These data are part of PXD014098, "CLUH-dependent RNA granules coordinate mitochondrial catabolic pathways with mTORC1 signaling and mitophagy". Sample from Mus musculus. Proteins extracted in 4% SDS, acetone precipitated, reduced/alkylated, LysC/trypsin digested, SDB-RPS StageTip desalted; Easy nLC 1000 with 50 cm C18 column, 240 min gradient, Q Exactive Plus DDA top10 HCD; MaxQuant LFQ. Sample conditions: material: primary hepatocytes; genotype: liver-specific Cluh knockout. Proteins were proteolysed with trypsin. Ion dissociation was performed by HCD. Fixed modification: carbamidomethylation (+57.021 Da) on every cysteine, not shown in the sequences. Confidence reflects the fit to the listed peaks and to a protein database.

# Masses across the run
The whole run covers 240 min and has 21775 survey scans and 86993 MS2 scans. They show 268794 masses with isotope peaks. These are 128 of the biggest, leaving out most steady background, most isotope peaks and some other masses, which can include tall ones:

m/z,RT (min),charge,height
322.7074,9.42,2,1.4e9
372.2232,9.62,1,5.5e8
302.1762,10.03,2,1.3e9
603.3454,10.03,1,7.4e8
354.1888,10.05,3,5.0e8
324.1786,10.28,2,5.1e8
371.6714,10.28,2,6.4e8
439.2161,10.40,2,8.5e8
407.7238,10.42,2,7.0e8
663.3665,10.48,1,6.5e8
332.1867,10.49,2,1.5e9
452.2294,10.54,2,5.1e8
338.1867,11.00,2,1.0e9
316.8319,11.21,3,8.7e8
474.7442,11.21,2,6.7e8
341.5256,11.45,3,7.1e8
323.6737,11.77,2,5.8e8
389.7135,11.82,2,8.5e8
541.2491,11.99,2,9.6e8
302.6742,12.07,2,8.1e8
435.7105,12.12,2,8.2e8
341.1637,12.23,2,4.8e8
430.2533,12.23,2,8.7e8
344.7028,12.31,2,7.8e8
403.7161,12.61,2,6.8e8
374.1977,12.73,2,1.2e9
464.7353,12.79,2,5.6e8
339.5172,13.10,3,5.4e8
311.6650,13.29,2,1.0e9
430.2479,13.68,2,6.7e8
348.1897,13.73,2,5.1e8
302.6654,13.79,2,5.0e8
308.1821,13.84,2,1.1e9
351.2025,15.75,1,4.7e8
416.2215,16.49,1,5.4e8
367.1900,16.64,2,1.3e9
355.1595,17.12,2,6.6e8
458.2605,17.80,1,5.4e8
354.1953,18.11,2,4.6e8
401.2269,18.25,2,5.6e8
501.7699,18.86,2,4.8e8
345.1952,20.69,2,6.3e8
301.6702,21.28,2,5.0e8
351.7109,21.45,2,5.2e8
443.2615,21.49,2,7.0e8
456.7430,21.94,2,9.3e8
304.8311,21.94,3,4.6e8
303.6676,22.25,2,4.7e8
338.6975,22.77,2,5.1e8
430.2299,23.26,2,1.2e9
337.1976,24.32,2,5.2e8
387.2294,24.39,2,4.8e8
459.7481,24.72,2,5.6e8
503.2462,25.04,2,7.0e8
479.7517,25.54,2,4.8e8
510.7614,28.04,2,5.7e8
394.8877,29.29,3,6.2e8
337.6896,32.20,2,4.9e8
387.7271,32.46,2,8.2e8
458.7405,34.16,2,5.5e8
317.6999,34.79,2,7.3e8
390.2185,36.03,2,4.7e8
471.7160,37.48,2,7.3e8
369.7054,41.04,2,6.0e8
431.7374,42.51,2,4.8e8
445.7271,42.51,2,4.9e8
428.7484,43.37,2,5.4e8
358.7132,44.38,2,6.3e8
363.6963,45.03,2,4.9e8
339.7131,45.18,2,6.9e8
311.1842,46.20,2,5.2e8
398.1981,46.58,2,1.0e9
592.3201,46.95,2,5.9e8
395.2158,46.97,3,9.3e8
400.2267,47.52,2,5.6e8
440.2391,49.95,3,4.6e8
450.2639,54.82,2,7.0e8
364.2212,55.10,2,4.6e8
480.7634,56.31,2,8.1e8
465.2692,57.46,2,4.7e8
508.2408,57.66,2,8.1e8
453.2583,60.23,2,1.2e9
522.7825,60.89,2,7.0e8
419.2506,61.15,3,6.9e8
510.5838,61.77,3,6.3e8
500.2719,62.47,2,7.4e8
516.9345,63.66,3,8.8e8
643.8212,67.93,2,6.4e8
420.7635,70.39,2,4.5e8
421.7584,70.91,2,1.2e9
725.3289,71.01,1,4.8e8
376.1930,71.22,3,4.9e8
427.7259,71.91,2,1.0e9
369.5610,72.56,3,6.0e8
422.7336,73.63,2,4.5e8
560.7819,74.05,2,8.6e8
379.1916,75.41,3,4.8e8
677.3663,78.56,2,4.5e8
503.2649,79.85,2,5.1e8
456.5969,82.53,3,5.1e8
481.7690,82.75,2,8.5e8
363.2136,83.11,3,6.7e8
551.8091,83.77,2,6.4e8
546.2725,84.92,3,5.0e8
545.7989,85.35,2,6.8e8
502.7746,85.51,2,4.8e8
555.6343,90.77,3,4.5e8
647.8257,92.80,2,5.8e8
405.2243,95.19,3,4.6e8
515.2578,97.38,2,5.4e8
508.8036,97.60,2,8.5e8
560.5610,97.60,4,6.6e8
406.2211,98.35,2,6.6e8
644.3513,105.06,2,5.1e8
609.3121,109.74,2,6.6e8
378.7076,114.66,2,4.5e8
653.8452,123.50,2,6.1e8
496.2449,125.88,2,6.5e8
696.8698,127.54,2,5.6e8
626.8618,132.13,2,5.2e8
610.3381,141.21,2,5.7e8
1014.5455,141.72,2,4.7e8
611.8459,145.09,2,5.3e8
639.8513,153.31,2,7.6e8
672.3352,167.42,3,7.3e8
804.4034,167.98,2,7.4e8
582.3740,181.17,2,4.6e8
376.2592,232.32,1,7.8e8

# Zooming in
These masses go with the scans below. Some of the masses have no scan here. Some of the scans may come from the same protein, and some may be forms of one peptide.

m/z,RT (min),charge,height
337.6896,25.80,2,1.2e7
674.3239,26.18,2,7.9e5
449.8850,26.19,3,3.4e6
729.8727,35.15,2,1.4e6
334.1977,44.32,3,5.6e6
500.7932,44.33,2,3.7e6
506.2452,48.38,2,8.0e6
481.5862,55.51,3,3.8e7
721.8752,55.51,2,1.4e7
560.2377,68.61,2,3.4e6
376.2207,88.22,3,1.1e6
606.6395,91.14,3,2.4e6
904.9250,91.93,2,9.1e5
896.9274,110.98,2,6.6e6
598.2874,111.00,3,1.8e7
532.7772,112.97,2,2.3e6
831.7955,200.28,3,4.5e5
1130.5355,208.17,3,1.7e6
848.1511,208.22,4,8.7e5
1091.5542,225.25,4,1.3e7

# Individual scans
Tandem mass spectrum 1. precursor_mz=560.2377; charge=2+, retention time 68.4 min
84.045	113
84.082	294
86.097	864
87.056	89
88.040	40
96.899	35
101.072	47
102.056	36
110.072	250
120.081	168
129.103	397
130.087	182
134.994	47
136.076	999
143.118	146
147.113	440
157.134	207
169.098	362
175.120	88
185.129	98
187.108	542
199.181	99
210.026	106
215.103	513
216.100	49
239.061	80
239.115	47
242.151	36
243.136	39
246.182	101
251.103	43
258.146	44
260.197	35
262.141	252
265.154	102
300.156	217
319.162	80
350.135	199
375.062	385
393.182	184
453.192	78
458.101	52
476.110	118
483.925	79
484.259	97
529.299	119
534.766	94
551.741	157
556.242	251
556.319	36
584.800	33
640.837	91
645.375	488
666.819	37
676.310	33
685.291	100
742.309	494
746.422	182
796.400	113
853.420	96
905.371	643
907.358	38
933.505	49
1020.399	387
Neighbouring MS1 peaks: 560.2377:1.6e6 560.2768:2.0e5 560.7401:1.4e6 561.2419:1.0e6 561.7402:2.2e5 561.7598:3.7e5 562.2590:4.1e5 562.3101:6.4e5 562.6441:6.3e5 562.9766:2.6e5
Leading candidate: VDYGEYMDK (0.99)
Protein: Single-stranded DNA-binding protein, mitochondrial (Ssbp1, Q9CYR0)
Matched peaks:
84.045	113	imm. E-H2O
84.082	294	imm. K-NH3
86.097	864	?
87.056	89	?
88.040	40	imm. D
96.899	35	?
101.072	47	?
102.056	36	imm. E
110.072	250	?
120.081	168	?
129.103	397	y1-H2O
130.087	182	y1-NH3
134.994	47	?
136.076	999	imm. Y
143.118	146	?
147.113	440	y1
157.134	207	?
169.098	362	?
175.120	88	?
185.129	98	?
187.108	542	a2
199.181	99	?
210.026	106	?
215.103	513	b2
216.100	49	?
239.061	80	?
239.115	47	?
242.151	36	?
243.136	39	?
246.182	101	?
251.103	43	?
258.146	44	?
260.197	35	?
262.141	252	y2
265.154	102	?
300.156	217	?
319.162	80	?
350.135	199	internal-YGE
375.062	385	?
393.182	184	y3
453.192	78	y7(2+)
458.101	52	?
476.110	118	?
483.925	79	?
484.259	97	?
529.299	119	?
534.766	94	?
551.741	157	?
556.242	251	y4
556.319	36	?
584.800	33	?
640.837	91	?
645.375	488	?
666.819	37	?
676.310	33	?
685.291	100	y5
742.309	494	y6
746.422	182	?
796.400	113	?
853.420	96	?
905.371	643	y7
907.358	38	?
933.505	49	?
1020.399	387	y8

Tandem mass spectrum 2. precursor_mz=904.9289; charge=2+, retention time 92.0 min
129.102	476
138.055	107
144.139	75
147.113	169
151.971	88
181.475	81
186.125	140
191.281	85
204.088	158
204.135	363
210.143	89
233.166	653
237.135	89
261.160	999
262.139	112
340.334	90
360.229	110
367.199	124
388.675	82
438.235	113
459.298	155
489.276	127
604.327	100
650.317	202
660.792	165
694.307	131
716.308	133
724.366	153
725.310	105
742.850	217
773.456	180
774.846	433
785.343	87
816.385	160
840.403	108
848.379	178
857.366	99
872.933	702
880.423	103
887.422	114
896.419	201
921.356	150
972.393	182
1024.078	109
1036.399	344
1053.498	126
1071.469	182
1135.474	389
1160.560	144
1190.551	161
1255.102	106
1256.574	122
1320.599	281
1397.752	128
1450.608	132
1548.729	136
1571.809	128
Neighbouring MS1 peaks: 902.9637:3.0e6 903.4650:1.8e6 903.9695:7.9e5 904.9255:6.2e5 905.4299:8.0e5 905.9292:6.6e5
Leading candidate: IFVEGKVDYGEYM(+15.99)DK (0.99)
Protein: Single-stranded DNA-binding protein, mitochondrial (Ssbp1, Q9CYR0)
Matched peaks:
129.102	476	y1-H2O
138.055	107	?
144.139	75	?
147.113	169	y1
151.971	88	?
181.475	81	?
186.125	140	internal-GK
191.281	85	?
204.088	158	?
204.135	363	?
210.143	89	?
233.166	653	a2
237.135	89	?
261.160	999	b2
262.139	112	y2
340.334	90	?
360.229	110	b3
367.199	124	?
388.675	82	?
438.235	113	?
459.298	155	?
489.276	127	b4
604.327	100	?
650.317	202	?
660.792	165	y11(2+)
694.307	131	y6-CH4SO
716.308	133	y12-H2O(2+)
724.366	153	?
725.310	105	y12(2+)
742.850	217	y13-CH4SO(2+)
773.456	180	b7
774.846	433	y13(2+)
785.343	87	?
816.385	160	y14-CH4SO(2+)
840.403	108	?
848.379	178	y14(2+)
857.366	99	y7-CH4SO
872.933	702	?
880.423	103	?
887.422	114	?
896.419	201	prec-NH3(2+)
921.356	150	y7
972.393	182	y8-CH4SO
1024.078	109	?
1036.399	344	y8
1053.498	126	?
1071.469	182	y9-CH4SO
1135.474	389	y9
1160.560	144	?
1190.551	161	?
1255.102	106	?
1256.574	122	y11-CH4SO
1320.599	281	y11
1397.752	128	?
1450.608	132	?
1548.729	136	?
1571.809	128	?

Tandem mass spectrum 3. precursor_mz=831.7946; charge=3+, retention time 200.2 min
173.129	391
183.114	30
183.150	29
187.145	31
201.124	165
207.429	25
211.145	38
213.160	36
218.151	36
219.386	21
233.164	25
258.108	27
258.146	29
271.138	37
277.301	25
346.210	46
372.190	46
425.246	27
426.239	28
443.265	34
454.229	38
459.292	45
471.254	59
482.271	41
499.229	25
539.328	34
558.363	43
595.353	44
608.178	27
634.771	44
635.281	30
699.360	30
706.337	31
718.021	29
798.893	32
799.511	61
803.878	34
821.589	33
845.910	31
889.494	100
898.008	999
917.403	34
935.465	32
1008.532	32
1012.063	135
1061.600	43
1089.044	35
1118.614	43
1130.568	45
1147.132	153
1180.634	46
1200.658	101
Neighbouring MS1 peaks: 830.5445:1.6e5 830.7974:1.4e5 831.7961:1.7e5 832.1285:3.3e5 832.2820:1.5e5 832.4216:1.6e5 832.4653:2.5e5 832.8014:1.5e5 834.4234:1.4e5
Leading candidate: SLGNVLDPRDIISGQELQVLQAK (0.99)
Protein: Valine--tRNA ligase, mitochondrial (Vars2, Q3U2A8)
Matched peaks:
173.129	391	a2
183.114	30	b2-H2O
183.150	29	?
187.145	31	?
201.124	165	b2
207.429	25	?
211.145	38	?
213.160	36	internal-VL
218.151	36	y2
219.386	21	?
233.164	25	?
258.108	27	internal-QE
258.146	29	b3
271.138	37	internal-GNV
277.301	25	?
346.210	46	y3
372.190	46	b4
425.246	27	?
426.239	28	?
443.265	34	a5
454.229	38	b5-NH3
459.292	45	y4
471.254	59	b5
482.271	41	internal-LDPR
499.229	25	?
539.328	34	?
558.363	43	y5
595.353	44	internal-PRDII
608.178	27	?
634.771	44	?
635.281	30	?
699.360	30	b7
706.337	31	?
718.021	29	?
798.893	32	?
799.511	61	y7
803.878	34	?
821.589	33	?
845.910	31	?
889.494	100	y16-NH3(2+)
898.008	999	y16(2+)
917.403	34	?
935.465	32	?
1008.532	32	?
1012.063	135	y18(2+)
1061.600	43	y19(2+)
1089.044	35	?
1118.614	43	y20(2+)
1130.568	45	?
1147.132	153	y21(2+)
1180.634	46	b11
1200.658	101	y11

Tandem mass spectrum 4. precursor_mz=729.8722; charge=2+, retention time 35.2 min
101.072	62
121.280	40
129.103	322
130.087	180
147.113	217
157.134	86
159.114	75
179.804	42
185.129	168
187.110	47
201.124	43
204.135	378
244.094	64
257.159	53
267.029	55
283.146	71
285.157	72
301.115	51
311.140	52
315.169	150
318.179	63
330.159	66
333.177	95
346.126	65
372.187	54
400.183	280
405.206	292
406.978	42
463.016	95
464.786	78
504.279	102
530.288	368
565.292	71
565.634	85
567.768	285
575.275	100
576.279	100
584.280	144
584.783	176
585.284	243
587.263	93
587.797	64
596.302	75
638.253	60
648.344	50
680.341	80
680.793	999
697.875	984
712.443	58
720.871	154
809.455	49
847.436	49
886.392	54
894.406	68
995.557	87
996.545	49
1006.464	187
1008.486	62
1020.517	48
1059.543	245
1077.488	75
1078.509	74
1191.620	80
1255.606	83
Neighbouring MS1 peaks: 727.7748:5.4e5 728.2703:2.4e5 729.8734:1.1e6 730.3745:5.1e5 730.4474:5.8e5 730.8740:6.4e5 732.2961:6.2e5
Leading candidate: VGQDPVM(+15.99)RQVEGK (0.99)
Protein: Single-stranded DNA-binding protein, mitochondrial (Ssbp1, Q9CYR0)
Matched peaks:
101.072	62	imm. Q
121.280	40	?
129.103	322	a2
130.087	180	y1-NH3
147.113	217	y1
157.134	86	?
159.114	75	?
179.804	42	?
185.129	168	?
187.110	47	y2-NH3
201.124	43	?
204.135	378	y2
244.094	64	?
257.159	53	a3
267.029	55	?
283.146	71	?
285.157	72	b3
301.115	51	internal-GQD
311.140	52	?
315.169	150	y3-H2O
318.179	63	?
330.159	66	?
333.177	95	y3
346.126	65	?
372.187	54	a4
400.183	280	b4
405.206	292	?
406.978	42	?
463.016	95	?
464.786	78	?
504.279	102	?
530.288	368	y9(2+)
565.292	71	?
565.634	85	?
567.768	285	?
575.275	100	?
576.279	100	?
584.280	144	?
584.783	176	?
585.284	243	?
587.263	93	?
587.797	64	y10(2+)
596.302	75	b6
638.253	60	?
648.344	50	y12-CH4SO(2+)
680.341	80	y12(2+)
680.793	999	?
697.875	984	prec-CH4SO(2+)
712.443	58	?
720.871	154	prec-H2O(2+)
809.455	49	?
847.436	49	?
886.392	54	?
894.406	68	?
995.557	87	?
996.545	49	?
1006.464	187	?
1008.486	62	?
1020.517	48	?
1059.543	245	?
1077.488	75	?
1078.509	74	?
1191.620	80	b11-CH4SO
1255.606	83	b11

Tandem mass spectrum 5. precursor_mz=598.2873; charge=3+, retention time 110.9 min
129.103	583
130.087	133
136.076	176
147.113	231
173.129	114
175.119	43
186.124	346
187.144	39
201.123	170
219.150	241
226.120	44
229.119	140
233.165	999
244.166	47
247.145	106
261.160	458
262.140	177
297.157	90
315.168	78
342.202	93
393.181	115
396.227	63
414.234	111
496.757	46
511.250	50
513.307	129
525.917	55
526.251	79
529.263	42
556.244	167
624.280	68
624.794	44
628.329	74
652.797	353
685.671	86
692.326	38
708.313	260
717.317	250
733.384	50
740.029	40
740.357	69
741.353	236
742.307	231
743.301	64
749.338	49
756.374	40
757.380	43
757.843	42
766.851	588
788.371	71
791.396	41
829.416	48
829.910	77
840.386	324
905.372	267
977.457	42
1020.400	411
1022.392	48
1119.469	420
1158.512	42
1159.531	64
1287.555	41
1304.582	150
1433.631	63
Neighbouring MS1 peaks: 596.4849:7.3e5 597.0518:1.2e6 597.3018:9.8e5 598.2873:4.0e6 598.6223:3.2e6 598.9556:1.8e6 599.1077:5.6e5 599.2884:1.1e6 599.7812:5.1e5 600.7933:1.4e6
Relative to scan 2, this peptide measures about 16.00 Da lighter. Shared peaks include scan 2's b2, y1 and y2. Shifted by that mass, divided by the ion's charge: scan 2's y7 to 905.372, y8 to 1020.400, y9 to 1119.469, y11 to 1304.582, y11(2+) to 652.797.
Leading candidate: IFVEGKVDYGEYMDK (0.99)
Protein: Single-stranded DNA-binding protein, mitochondrial (Ssbp1, Q9CYR0)
Matched peaks:
129.103	583	y1-H2O
130.087	133	y1-NH3
136.076	176	imm. Y
147.113	231	y1
173.129	114	?
175.119	43	?
186.124	346	internal-GK
187.144	39	?
201.123	170	internal-VE-CO
219.150	241	internal-FV-CO
226.120	44	?
229.119	140	internal-VE
233.165	999	a2
244.166	47	?
247.145	106	internal-FV
261.160	458	b2
262.140	177	y2
297.157	90	internal-EGK-H2O
315.168	78	internal-EGK
342.202	93	?
393.181	115	y3
396.227	63	?
414.234	111	internal-VEGK
496.757	46	?
511.250	50	?
513.307	129	?
525.917	55	?
526.251	79	?
529.263	42	?
556.244	167	y4
624.280	68	y10(2+)
624.794	44	?
628.329	74	?
652.797	353	y11(2+)
685.671	86	?
692.326	38	b12-NH3(2+)
708.313	260	y12-H2O(2+)
717.317	250	y12(2+)
733.384	50	?
740.029	40	?
740.357	69	?
741.353	236	?
742.307	231	y6
743.301	64	?
749.338	49	?
756.374	40	?
757.380	43	?
757.843	42	b13-NH3(2+)
766.851	588	y13(2+)
788.371	71	?
791.396	41	?
829.416	48	?
829.910	77	?
840.386	324	y14(2+)
905.372	267	y7
977.457	42	?
1020.400	411	y8
1022.392	48	?
1119.469	420	y9
1158.512	42	?
1159.531	64	?
1287.555	41	y11-NH3
1304.582	150	y11
1433.631	63	y12

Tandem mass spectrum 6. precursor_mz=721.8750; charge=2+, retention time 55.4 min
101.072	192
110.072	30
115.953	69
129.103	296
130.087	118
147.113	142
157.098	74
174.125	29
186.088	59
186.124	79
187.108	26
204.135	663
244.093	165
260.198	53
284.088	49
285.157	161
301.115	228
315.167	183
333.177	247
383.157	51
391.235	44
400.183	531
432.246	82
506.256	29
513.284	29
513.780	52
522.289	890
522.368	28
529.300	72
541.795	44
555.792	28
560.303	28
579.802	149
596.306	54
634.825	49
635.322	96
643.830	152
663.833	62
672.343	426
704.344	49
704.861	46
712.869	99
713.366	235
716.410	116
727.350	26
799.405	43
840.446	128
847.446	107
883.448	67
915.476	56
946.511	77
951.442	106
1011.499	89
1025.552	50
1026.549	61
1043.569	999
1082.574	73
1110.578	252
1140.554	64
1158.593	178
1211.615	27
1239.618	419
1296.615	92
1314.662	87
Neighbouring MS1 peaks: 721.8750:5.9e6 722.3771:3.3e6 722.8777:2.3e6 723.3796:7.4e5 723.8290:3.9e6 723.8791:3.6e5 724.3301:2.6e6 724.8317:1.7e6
Relative to scan 4, the neutral mass is about 15.99 Da lighter. Shared peaks include scan 4's b3, b4, b6, y1, y2 and y3. Shifted by that mass, divided by the ion's charge: scan 4's b11 to 1239.618, y9(2+) to 522.289, y10(2+) to 579.802, y12(2+) to 672.343.
Leading candidate: VGQDPVMRQVEGK (0.99)
Protein: Single-stranded DNA-binding protein, mitochondrial (Ssbp1, Q9CYR0)
Matched peaks:
101.072	192	imm. Q
110.072	30	?
115.953	69	?
129.103	296	a2
130.087	118	y1-NH3
147.113	142	y1
157.098	74	b2
174.125	29	?
186.088	59	internal-GQ
186.124	79	y2-H2O
187.108	26	y2-NH3
204.135	663	y2
244.093	165	internal-QD
260.198	53	?
284.088	49	?
285.157	161	b3
301.115	228	internal-GQD
315.167	183	y3-H2O
333.177	247	y3
383.157	51	b4-NH3
391.235	44	?
400.183	531	b4
432.246	82	y4
506.256	29	b9(2+)
513.284	29	y9-H2O(2+)
513.780	52	y9-NH3(2+)
522.289	890	y9(2+)
522.368	28	?
529.300	72	?
541.795	44	?
555.792	28	b10(2+)
560.303	28	y5
579.802	149	y10(2+)
596.306	54	b6
634.825	49	y11-H2O(2+)
635.322	96	y11-NH3(2+)
643.830	152	y11(2+)
663.833	62	y12-NH3(2+)
672.343	426	y12(2+)
704.344	49	?
704.861	46	?
712.869	99	prec-H2O(2+)
713.366	235	prec-NH3(2+)
716.410	116	y6
727.350	26	b7
799.405	43	?
840.446	128	?
847.446	107	y7
883.448	67	b8
915.476	56	?
946.511	77	y8
951.442	106	?
1011.499	89	b9
1025.552	50	y9-H2O
1026.549	61	y9-NH3
1043.569	999	y9
1082.574	73	a10
1110.578	252	b10
1140.554	64	?
1158.593	178	y10
1211.615	27	a11
1239.618	419	b11
1296.615	92	?
1314.662	87	?

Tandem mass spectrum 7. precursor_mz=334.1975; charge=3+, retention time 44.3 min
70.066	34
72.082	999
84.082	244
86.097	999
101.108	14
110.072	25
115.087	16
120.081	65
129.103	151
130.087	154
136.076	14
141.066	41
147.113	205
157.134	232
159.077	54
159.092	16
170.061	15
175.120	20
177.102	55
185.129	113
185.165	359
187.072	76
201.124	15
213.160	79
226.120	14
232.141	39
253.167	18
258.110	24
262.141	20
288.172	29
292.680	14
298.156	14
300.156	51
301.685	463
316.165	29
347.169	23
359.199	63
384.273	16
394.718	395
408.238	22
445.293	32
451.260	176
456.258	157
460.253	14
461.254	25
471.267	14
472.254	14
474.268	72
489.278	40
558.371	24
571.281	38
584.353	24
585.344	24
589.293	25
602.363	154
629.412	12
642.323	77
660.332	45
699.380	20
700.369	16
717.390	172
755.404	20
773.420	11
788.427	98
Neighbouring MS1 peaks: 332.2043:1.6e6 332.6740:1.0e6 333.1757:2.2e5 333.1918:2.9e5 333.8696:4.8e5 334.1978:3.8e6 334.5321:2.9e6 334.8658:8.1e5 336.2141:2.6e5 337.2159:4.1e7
Leading candidate: VLADIRADK (0.99)
Protein: Extended synaptotagmin-2 (Esyt2, Q3TZZ7)
Matched peaks:
70.066	34	?
72.082	999	imm. V
84.082	244	imm. K-NH3
86.097	999	imm. L/I
101.108	14	imm. K
110.072	25	?
115.087	16	?
120.081	65	?
129.103	151	y1-H2O
130.087	154	y1-NH3
136.076	14	?
141.066	41	?
147.113	205	y1
157.134	232	internal-LA-CO
159.077	54	internal-AD-CO
159.092	16	?
170.061	15	?
175.120	20	?
177.102	55	?
185.129	113	internal-LA
185.165	359	a2
187.072	76	internal-AD
201.124	15	?
213.160	79	b2
226.120	14	?
232.141	39	?
253.167	18	?
258.110	24	?
262.141	20	y2
288.172	29	?
292.680	14	y5-H2O(2+)
298.156	14	?
300.156	51	internal-LAD
301.685	463	y5(2+)
316.165	29	?
347.169	23	?
359.199	63	y6(2+)
384.273	16	?
394.718	395	y7(2+)
408.238	22	?
445.293	32	?
451.260	176	y8(2+)
456.258	157	internal-ADIR
460.253	14	?
461.254	25	?
471.267	14	y4-H2O
472.254	14	y4-NH3
474.268	72	?
489.278	40	y4
558.371	24	?
571.281	38	?
584.353	24	y5-H2O
585.344	24	?
589.293	25	?
602.363	154	y5
629.412	12	?
642.323	77	?
660.332	45	?
699.380	20	y6-H2O
700.369	16	y6-NH3
717.390	172	y6
755.404	20	?
773.420	11	?
788.427	98	y7

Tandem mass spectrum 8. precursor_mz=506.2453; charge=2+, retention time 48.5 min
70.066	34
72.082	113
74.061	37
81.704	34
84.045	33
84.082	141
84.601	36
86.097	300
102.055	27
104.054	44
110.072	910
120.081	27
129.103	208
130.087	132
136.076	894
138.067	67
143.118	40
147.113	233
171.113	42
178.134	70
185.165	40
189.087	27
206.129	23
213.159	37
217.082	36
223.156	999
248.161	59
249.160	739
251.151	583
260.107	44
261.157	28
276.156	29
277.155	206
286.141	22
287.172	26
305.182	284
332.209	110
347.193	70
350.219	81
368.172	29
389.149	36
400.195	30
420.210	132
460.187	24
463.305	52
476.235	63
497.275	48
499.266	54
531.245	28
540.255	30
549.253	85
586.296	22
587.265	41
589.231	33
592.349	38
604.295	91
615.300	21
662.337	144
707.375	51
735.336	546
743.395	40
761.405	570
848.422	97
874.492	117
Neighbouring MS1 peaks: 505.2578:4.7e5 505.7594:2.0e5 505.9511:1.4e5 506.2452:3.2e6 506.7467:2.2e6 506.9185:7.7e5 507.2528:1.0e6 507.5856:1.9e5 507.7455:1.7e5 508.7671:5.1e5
Leading candidate: YLMQEAEK (0.99)
Protein: Cytochrome P450 3A41 (Cyp3a41a, Q9JMA7)
Matched peaks:
70.066	34	?
72.082	113	?
74.061	37	?
81.704	34	?
84.045	33	imm. E-H2O
84.082	141	imm. K-NH3
84.601	36	?
86.097	300	imm. L/I
102.055	27	imm. E
104.054	44	imm. M
110.072	910	?
120.081	27	?
129.103	208	y1-H2O
130.087	132	y1-NH3
136.076	894	imm. Y
138.067	67	?
143.118	40	?
147.113	233	y1
171.113	42	?
178.134	70	?
185.165	40	?
189.087	27	?
206.129	23	?
213.159	37	?
217.082	36	?
223.156	999	?
248.161	59	?
249.160	739	a2
251.151	583	?
260.107	44	?
261.157	28	?
276.156	29	y2
277.155	206	b2
286.141	22	?
287.172	26	?
305.182	284	?
332.209	110	?
347.193	70	y3
350.219	81	?
368.172	29	y6(2+)
389.149	36	internal-MQE
400.195	30	?
420.210	132	?
460.187	24	internal-MQEA
463.305	52	?
476.235	63	y4
497.275	48	?
499.266	54	?
531.245	28	?
540.255	30	?
549.253	85	?
586.296	22	?
587.265	41	y5-NH3
589.231	33	?
592.349	38	?
604.295	91	y5
615.300	21	?
662.337	144	?
707.375	51	?
735.336	546	y6
743.395	40	?
761.405	570	?
848.422	97	y7
874.492	117	?

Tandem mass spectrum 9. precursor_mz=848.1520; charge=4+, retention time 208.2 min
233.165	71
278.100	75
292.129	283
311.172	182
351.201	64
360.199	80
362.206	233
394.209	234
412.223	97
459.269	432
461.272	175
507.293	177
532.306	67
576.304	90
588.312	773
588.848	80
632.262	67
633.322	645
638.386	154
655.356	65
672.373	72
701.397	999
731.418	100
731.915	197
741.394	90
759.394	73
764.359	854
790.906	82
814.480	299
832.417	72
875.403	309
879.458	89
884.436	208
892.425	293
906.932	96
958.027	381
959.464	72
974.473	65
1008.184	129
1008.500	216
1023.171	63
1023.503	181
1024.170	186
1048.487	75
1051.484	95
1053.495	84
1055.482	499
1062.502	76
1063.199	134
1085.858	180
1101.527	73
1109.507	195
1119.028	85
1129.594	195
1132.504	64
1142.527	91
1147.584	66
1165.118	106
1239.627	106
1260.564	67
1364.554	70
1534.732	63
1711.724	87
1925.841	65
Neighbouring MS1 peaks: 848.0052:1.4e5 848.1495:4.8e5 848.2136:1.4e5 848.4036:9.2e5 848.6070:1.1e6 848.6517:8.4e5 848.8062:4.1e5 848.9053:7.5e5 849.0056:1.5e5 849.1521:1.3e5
Leading candidate: NPVTIFSLATNEMWRSGDSEVYQMGDVSQK (0.90)
Protein: Single-stranded DNA-binding protein, mitochondrial (Ssbp1, Q9CYR0)
Matched peaks:
233.165	71	?
278.100	75	?
292.129	283	?
311.172	182	b3
351.201	64	?
360.199	80	?
362.206	233	y3
394.209	234	b4-H2O
412.223	97	b4
459.269	432	?
461.272	175	y4
507.293	177	b5-H2O
532.306	67	?
576.304	90	y5
588.312	773	?
588.848	80	?
632.262	67	?
633.322	645	y6
638.386	154	?
655.356	65	b6-NH3
672.373	72	b6
701.397	999	?
731.418	100	?
731.915	197	?
741.394	90	b7-H2O
759.394	73	b7
764.359	854	y7
790.906	82	?
814.480	299	?
832.417	72	?
875.403	309	y8-NH3
879.458	89	?
884.436	208	?
892.425	293	y8
906.932	96	?
958.027	381	?
959.464	72	?
974.473	65	?
1008.184	129	?
1008.500	216	?
1023.171	63	?
1023.503	181	?
1024.170	186	?
1048.487	75	?
1051.484	95	?
1053.495	84	?
1055.482	499	y9
1062.502	76	?
1063.199	134	?
1085.858	180	?
1101.527	73	?
1109.507	195	b20-H2O(2+)
1119.028	85	?
1129.594	195	?
1132.504	64	?
1142.527	91	?
1147.584	66	?
1165.118	106	?
1239.627	106	?
1260.564	67	?
1364.554	70	?
1534.732	63	?
1711.724	87	?
1925.841	65	?

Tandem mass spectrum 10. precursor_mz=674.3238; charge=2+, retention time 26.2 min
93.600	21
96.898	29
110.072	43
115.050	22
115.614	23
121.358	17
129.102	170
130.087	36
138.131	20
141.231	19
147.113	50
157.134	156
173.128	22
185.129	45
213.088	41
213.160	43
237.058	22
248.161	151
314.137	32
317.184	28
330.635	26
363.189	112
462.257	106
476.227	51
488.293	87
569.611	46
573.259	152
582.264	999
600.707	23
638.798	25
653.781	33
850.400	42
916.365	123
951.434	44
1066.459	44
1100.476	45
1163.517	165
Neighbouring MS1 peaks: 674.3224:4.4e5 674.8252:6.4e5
Leading candidate: ALPDTSEDRDTK (0.99)
Protein: Striatin (Strn, O55106)
Matched peaks:
93.600	21	?
96.898	29	?
110.072	43	?
115.050	22	?
115.614	23	?
121.358	17	?
129.102	170	y1-H2O
130.087	36	y1-NH3
138.131	20	?
141.231	19	?
147.113	50	y1
157.134	156	a2
173.128	22	?
185.129	45	b2
213.088	41	internal-PD
213.160	43	?
237.058	22	?
248.161	151	y2
314.137	32	internal-PDT
317.184	28	?
330.635	26	?
363.189	112	y3
462.257	106	?
476.227	51	y8(2+)
488.293	87	?
569.611	46	?
573.259	152	y10-H2O(2+)
582.264	999	y10(2+)
600.707	23	?
638.798	25	y11(2+)
653.781	33	?
850.400	42	y7
916.365	123	?
951.434	44	y8
1066.459	44	y9
1100.476	45	b10
1163.517	165	y10

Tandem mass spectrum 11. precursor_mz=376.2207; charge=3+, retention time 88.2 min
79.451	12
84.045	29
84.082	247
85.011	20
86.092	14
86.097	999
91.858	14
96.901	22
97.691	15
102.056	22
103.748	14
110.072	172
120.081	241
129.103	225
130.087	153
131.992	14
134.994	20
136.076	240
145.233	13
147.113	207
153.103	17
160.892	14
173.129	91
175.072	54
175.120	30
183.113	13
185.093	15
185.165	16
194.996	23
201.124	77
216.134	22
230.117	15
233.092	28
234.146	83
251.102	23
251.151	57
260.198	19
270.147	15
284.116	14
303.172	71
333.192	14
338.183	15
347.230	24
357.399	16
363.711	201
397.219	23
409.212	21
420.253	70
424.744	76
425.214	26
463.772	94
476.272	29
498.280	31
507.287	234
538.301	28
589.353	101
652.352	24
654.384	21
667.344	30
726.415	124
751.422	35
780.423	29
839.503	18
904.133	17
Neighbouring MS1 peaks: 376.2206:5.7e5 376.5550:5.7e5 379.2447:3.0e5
Leading candidate: ISSLHLELSK (0.99)
Protein: Valine--tRNA ligase, mitochondrial (Vars2, Q3U2A8)
Matched peaks:
79.451	12	?
84.045	29	imm. E-H2O
84.082	247	imm. K-NH3
85.011	20	?
86.092	14	?
86.097	999	imm. L/I
91.858	14	?
96.901	22	?
97.691	15	?
102.056	22	imm. E
103.748	14	?
110.072	172	imm. H
120.081	241	?
129.103	225	y1-H2O
130.087	153	y1-NH3
131.992	14	?
134.994	20	?
136.076	240	?
145.233	13	?
147.113	207	y1
153.103	17	?
160.892	14	?
173.129	91	a2
175.072	54	internal-SS
175.120	30	?
183.113	13	b2-H2O
185.093	15	?
185.165	16	?
194.996	23	?
201.124	77	b2
216.134	22	y2-H2O
230.117	15	?
233.092	28	?
234.146	83	y2
251.102	23	?
251.151	57	internal-LH
260.198	19	?
270.147	15	b3-H2O
284.116	14	?
303.172	71	?
333.192	14	?
338.183	15	internal-SLH
347.230	24	y3
357.399	16	?
363.711	201	y6(2+)
397.219	23	?
409.212	21	?
420.253	70	y7(2+)
424.744	76	?
425.214	26	internal-SSLH
463.772	94	y8(2+)
476.272	29	y4
498.280	31	y9-H2O(2+)
507.287	234	y9(2+)
538.301	28	b5
589.353	101	y5
652.352	24	?
654.384	21	?
667.344	30	?
726.415	124	y6
751.422	35	?
780.423	29	b7
839.503	18	y7
904.133	17	?

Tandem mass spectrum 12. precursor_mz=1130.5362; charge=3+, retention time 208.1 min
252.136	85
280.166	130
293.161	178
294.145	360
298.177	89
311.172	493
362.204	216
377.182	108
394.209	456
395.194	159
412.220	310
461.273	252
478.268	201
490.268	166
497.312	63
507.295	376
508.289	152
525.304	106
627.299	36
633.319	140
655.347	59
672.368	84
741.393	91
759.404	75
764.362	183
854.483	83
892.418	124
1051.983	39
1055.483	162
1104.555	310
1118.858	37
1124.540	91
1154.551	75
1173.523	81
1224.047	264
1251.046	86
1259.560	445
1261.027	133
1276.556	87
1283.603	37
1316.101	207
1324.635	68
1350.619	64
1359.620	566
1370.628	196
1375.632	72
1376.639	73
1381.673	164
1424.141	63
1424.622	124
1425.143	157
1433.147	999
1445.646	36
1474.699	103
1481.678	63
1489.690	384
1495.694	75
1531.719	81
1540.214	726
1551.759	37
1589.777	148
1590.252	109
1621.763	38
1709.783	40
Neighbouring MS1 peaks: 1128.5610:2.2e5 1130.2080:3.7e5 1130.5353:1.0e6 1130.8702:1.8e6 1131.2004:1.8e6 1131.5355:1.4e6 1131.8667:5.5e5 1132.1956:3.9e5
Same neutral mass as scan 9, at another charge and at about the same time. The peaks in common include scan 9's b6, b7, y3, y4, y6, y7, y8 and y9.
Leading candidate: NPVTIFSLATNEMWRSGDSEVYQMGDVSQK (0.99)
Protein: Single-stranded DNA-binding protein, mitochondrial (Ssbp1, Q9CYR0)
Matched peaks:
252.136	85	?
280.166	130	internal-PVT-H2O
293.161	178	b3-H2O
294.145	360	b3-NH3
298.177	89	internal-PVT
311.172	493	b3
362.204	216	y3
377.182	108	?
394.209	456	b4-H2O
395.194	159	b4-NH3
412.220	310	b4
461.273	252	y4
478.268	201	?
490.268	166	?
497.312	63	a5
507.295	376	b5-H2O
508.289	152	?
525.304	106	b5
627.299	36	?
633.319	140	y6
655.347	59	b6-NH3
672.368	84	b6
741.393	91	b7-H2O
759.404	75	b7
764.362	183	y7
854.483	83	b8-H2O
892.418	124	y8
1051.983	39	?
1055.483	162	y9
1104.555	310	?
1118.858	37	?
1124.540	91	prec-H2O(3+)
1154.551	75	y10
1173.523	81	y20(2+)
1224.047	264	y21(2+)
1251.046	86	y22-NH3(2+)
1259.560	445	y22(2+)
1261.027	133	?
1276.556	87	?
1283.603	37	y11
1316.101	207	y23(2+)
1324.635	68	?
1350.619	64	y24-H2O(2+)
1359.620	566	y24(2+)
1370.628	196	y12
1375.632	72	?
1376.639	73	?
1381.673	164	?
1424.141	63	y25-H2O(2+)
1424.622	124	y25-NH3(2+)
1425.143	157	?
1433.147	999	y25(2+)
1445.646	36	?
1474.699	103	?
1481.678	63	?
1489.690	384	y26(2+)
1495.694	75	?
1531.719	81	?
1540.214	726	y27(2+)
1551.759	37	?
1589.777	148	?
1590.252	109	?
1621.763	38	?
1709.783	40	?

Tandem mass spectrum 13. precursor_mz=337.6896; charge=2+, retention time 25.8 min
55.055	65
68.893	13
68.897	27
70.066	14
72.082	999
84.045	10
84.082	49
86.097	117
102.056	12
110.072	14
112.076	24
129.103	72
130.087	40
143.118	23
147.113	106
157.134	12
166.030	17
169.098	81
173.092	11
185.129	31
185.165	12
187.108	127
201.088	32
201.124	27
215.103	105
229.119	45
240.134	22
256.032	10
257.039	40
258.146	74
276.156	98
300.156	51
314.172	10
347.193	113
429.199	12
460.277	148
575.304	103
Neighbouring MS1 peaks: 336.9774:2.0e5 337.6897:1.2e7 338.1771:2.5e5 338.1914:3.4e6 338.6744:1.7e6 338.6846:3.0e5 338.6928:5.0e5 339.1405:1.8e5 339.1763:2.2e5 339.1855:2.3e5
Leading candidate: DVVITGA (0.65)
Protein: Cytochrome P450 3A41 (Cyp3a41a, Q9JMA7), if the peptide is right
Matched peaks:
55.055	65	?
68.893	13	?
68.897	27	?
70.066	14	?
72.082	999	imm. V
84.045	10	?
84.082	49	?
86.097	117	imm. L/I
102.056	12	?
110.072	14	?
112.076	24	?
129.103	72	?
130.087	40	?
143.118	23	?
147.113	106	?
157.134	12	?
166.030	17	?
169.098	81	?
173.092	11	?
185.129	31	?
185.165	12	?
187.108	127	a2
201.088	32	?
201.124	27	?
215.103	105	b2
229.119	45	?
240.134	22	?
256.032	10	?
257.039	40	?
258.146	74	?
276.156	98	?
300.156	51	?
314.172	10	b3
347.193	113	?
429.199	12	?
460.277	148	y5
575.304	103	?

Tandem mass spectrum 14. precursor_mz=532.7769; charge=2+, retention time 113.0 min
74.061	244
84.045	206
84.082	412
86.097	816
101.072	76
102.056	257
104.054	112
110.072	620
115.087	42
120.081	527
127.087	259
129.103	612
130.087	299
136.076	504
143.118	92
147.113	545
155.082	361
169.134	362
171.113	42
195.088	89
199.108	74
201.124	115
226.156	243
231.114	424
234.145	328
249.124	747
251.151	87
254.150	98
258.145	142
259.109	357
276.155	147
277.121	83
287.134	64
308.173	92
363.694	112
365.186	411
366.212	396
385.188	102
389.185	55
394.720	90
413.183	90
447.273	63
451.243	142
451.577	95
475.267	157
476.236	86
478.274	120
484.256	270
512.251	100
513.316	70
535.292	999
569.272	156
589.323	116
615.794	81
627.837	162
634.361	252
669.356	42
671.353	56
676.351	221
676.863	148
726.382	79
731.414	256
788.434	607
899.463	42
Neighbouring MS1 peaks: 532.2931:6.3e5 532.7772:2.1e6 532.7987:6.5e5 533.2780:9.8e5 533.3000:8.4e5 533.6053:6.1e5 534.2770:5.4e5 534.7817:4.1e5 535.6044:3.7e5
Leading candidate: EFGPVGIMSK (0.99)
Protein: Cytochrome P450 3A41 (Cyp3a41a, Q9JMA7)
Matched peaks:
74.061	244	?
84.045	206	imm. E-H2O
84.082	412	imm. K-NH3
86.097	816	imm. L/I
101.072	76	?
102.056	257	a1
104.054	112	imm. M
110.072	620	?
115.087	42	?
120.081	527	imm. F
127.087	259	internal-GP-CO
129.103	612	y1-H2O
130.087	299	y1-NH3
136.076	504	?
143.118	92	internal-GI-CO
147.113	545	y1
155.082	361	internal-GP
169.134	362	?
171.113	42	internal-GI
195.088	89	?
199.108	74	?
201.124	115	?
226.156	243	?
231.114	424	?
234.145	328	y2
249.124	747	a2
251.151	87	?
254.150	98	internal-GPV
258.145	142	?
259.109	357	b2-H2O
276.155	147	?
277.121	83	b2
287.134	64	?
308.173	92	?
363.694	112	?
365.186	411	y3
366.212	396	y7(2+)
385.188	102	?
389.185	55	internal-GIMS
394.720	90	y8(2+)
413.183	90	b4-H2O
447.273	63	?
451.243	142	?
451.577	95	?
475.267	157	?
476.236	86	?
478.274	120	y4
484.256	270	?
512.251	100	b5-H2O
513.316	70	?
535.292	999	y5
569.272	156	b6-H2O
589.323	116	?
615.794	81	?
627.837	162	?
634.361	252	y6
669.356	42	?
671.353	56	?
676.351	221	?
676.863	148	?
726.382	79	?
731.414	256	y7
788.434	607	y8
899.463	42	?

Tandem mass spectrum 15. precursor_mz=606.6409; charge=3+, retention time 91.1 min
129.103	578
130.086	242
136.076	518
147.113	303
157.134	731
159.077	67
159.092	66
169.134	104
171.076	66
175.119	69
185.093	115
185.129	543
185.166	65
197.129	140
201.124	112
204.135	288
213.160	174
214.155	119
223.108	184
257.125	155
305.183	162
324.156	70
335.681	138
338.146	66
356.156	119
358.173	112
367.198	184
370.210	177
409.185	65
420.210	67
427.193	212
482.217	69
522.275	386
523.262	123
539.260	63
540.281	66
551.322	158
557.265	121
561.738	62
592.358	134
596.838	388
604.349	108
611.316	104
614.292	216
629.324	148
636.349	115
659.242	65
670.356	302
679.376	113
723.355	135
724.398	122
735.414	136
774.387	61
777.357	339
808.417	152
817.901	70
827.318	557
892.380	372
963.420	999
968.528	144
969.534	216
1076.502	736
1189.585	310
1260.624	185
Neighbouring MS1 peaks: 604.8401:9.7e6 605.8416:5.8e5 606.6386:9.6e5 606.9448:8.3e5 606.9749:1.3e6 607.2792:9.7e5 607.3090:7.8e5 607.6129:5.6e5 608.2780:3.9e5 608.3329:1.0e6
Leading candidate: IASTGGAALIADYGHDGTK (0.99)
Protein: Protein arginine methyltransferase NDUFAF7, mitochondrial (Ndufaf7, Q9CWG8)
Matched peaks:
129.103	578	y1-H2O
130.086	242	y1-NH3
136.076	518	imm. Y
147.113	303	y1
157.134	731	a2
159.077	67	internal-AS
159.092	66	?
169.134	104	?
171.076	66	?
175.119	69	?
185.093	115	?
185.129	543	b2
185.166	65	?
197.129	140	?
201.124	112	?
204.135	288	?
213.160	174	?
214.155	119	?
223.108	184	?
257.125	155	internal-GGAA
305.183	162	y3
324.156	70	?
335.681	138	?
338.146	66	?
356.156	119	?
358.173	112	?
367.198	184	?
370.210	177	?
409.185	65	?
420.210	67	y4
427.193	212	?
482.217	69	y9(2+)
522.275	386	?
523.262	123	?
539.260	63	y5-H2O
540.281	66	b7-H2O
551.322	158	?
557.265	121	y5
561.738	62	?
592.358	134	?
596.838	388	?
604.349	108	?
611.316	104	b8-H2O
614.292	216	y6
629.324	148	b8
636.349	115	?
659.242	65	?
670.356	302	?
679.376	113	?
723.355	135	y15(2+)
724.398	122	b9-H2O
735.414	136	?
774.387	61	?
777.357	339	y7
808.417	152	?
817.901	70	?
827.318	557	?
892.380	372	y8
963.420	999	y9
968.528	144	?
969.534	216	?
1076.502	736	y10
1189.585	310	y11
1260.624	185	y12

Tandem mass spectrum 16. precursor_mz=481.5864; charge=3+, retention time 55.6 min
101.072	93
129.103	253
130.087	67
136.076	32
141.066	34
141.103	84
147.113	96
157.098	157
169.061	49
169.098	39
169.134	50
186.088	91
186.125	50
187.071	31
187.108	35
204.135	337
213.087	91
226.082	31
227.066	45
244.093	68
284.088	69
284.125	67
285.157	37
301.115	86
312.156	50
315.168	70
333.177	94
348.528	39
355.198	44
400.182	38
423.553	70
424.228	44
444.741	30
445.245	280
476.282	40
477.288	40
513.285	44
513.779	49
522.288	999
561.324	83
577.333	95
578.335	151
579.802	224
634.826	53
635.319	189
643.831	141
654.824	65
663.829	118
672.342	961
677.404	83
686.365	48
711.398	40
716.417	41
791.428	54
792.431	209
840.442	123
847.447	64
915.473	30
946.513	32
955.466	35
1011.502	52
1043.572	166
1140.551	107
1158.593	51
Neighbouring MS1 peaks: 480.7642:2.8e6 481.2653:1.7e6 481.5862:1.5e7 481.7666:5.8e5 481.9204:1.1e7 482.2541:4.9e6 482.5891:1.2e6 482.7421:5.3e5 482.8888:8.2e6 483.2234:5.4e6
The same neutral mass as scan 6, at another charge and at about the same time. Shared peaks include that scan's y7, y8, y9, y9(2+), y10, y10(2+), y11(2+) and y12(2+).
Leading candidate: VGQDPVMRQVEGK (0.99)
Protein: Single-stranded DNA-binding protein, mitochondrial (Ssbp1, Q9CYR0)
Matched peaks:
101.072	93	imm. Q
129.103	253	a2
130.087	67	y1-NH3
136.076	32	?
141.066	34	?
141.103	84	?
147.113	96	y1
157.098	157	b2
169.061	49	internal-EG-H2O
169.098	39	?
169.134	50	?
186.088	91	internal-GQ
186.125	50	y2-H2O
187.071	31	internal-EG
187.108	35	y2-NH3
204.135	337	y2
213.087	91	internal-DP
226.082	31	?
227.066	45	?
244.093	68	internal-QD
284.088	69	?
284.125	67	?
285.157	37	b3
301.115	86	internal-GQD
312.156	50	internal-DPV
315.168	70	y3-H2O
333.177	94	y3
348.528	39	?
355.198	44	?
400.182	38	b4
423.553	70	?
424.228	44	y7(2+)
444.741	30	?
445.245	280	?
476.282	40	?
477.288	40	?
513.285	44	y9-H2O(2+)
513.779	49	y9-NH3(2+)
522.288	999	y9(2+)
561.324	83	?
577.333	95	?
578.335	151	?
579.802	224	y10(2+)
634.826	53	y11-H2O(2+)
635.319	189	y11-NH3(2+)
643.831	141	y11(2+)
654.824	65	?
663.829	118	y12-NH3(2+)
672.342	961	y12(2+)
677.404	83	?
686.365	48	?
711.398	40	internal-PVMRQV
716.417	41	?
791.428	54	?
792.431	209	?
840.442	123	?
847.447	64	y7
915.473	30	?
946.513	32	y8
955.466	35	?
1011.502	52	b9
1043.572	166	y9
1140.551	107	?
1158.593	51	y10
Apparently also in the isolation window: APDVTTLSR (2+), giving b2 169.098; b3 284.125; y4 476.282; y5 577.333; y7 791.428

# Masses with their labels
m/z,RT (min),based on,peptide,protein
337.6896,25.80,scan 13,DVVITGA (uncertain),"Cyp3a41a, if the peptide is right"
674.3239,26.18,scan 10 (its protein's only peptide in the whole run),ALPDTSEDRDTK,Strn (rests on one peptide)
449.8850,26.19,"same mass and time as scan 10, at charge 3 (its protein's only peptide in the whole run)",ALPDTSEDRDTK,Strn (rests on one peptide)
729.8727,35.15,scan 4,VGQDPVM(+15.99)RQVEGK,Ssbp1
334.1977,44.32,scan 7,VLADIRADK,Esyt2
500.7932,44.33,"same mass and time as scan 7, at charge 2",VLADIRADK,Esyt2
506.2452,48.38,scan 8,YLMQEAEK,Cyp3a41a
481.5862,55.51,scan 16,VGQDPVMRQVEGK,Ssbp1
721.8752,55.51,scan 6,VGQDPVMRQVEGK,Ssbp1
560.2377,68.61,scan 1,VDYGEYMDK,Ssbp1
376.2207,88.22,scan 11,ISSLHLELSK,Vars2
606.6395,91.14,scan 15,IASTGGAALIADYGHDGTK,Ndufaf7
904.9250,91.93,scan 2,IFVEGKVDYGEYM(+15.99)DK,Ssbp1
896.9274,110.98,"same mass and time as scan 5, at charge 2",IFVEGKVDYGEYMDK,Ssbp1
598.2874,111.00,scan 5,IFVEGKVDYGEYMDK,Ssbp1
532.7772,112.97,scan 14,EFGPVGIMSK,Cyp3a41a
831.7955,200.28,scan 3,SLGNVLDPRDIISGQELQVLQAK,Vars2
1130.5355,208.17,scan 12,NPVTIFSLATNEMWRSGDSEVYQMGDVSQK,Ssbp1
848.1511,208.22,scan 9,NPVTIFSLATNEMWRSGDSEVYQMGDVSQK,Ssbp1
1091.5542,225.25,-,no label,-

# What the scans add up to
- Scans 1, 2, 4, 5, 6, 9, 12 and 16: 4 peptides of Single-stranded DNA-binding protein, mitochondrial (Ssbp1, Q9CYR0). These scans cover residues 39-81 and 108-122 of its 152 residues.
- Scans 3 and 11: 2 peptides of Valine--tRNA ligase, mitochondrial (Vars2, Q3U2A8). These scans cover residues 663-685 and 1030-1039 of its 1060 residues.
- Scans 8 and 14: 2 peptides of Cytochrome P450 3A41 (Cyp3a41a, Q9JMA7). These scans cover residues 107-116 and 159-166 of its 504 residues. Scan 13 may belong here too.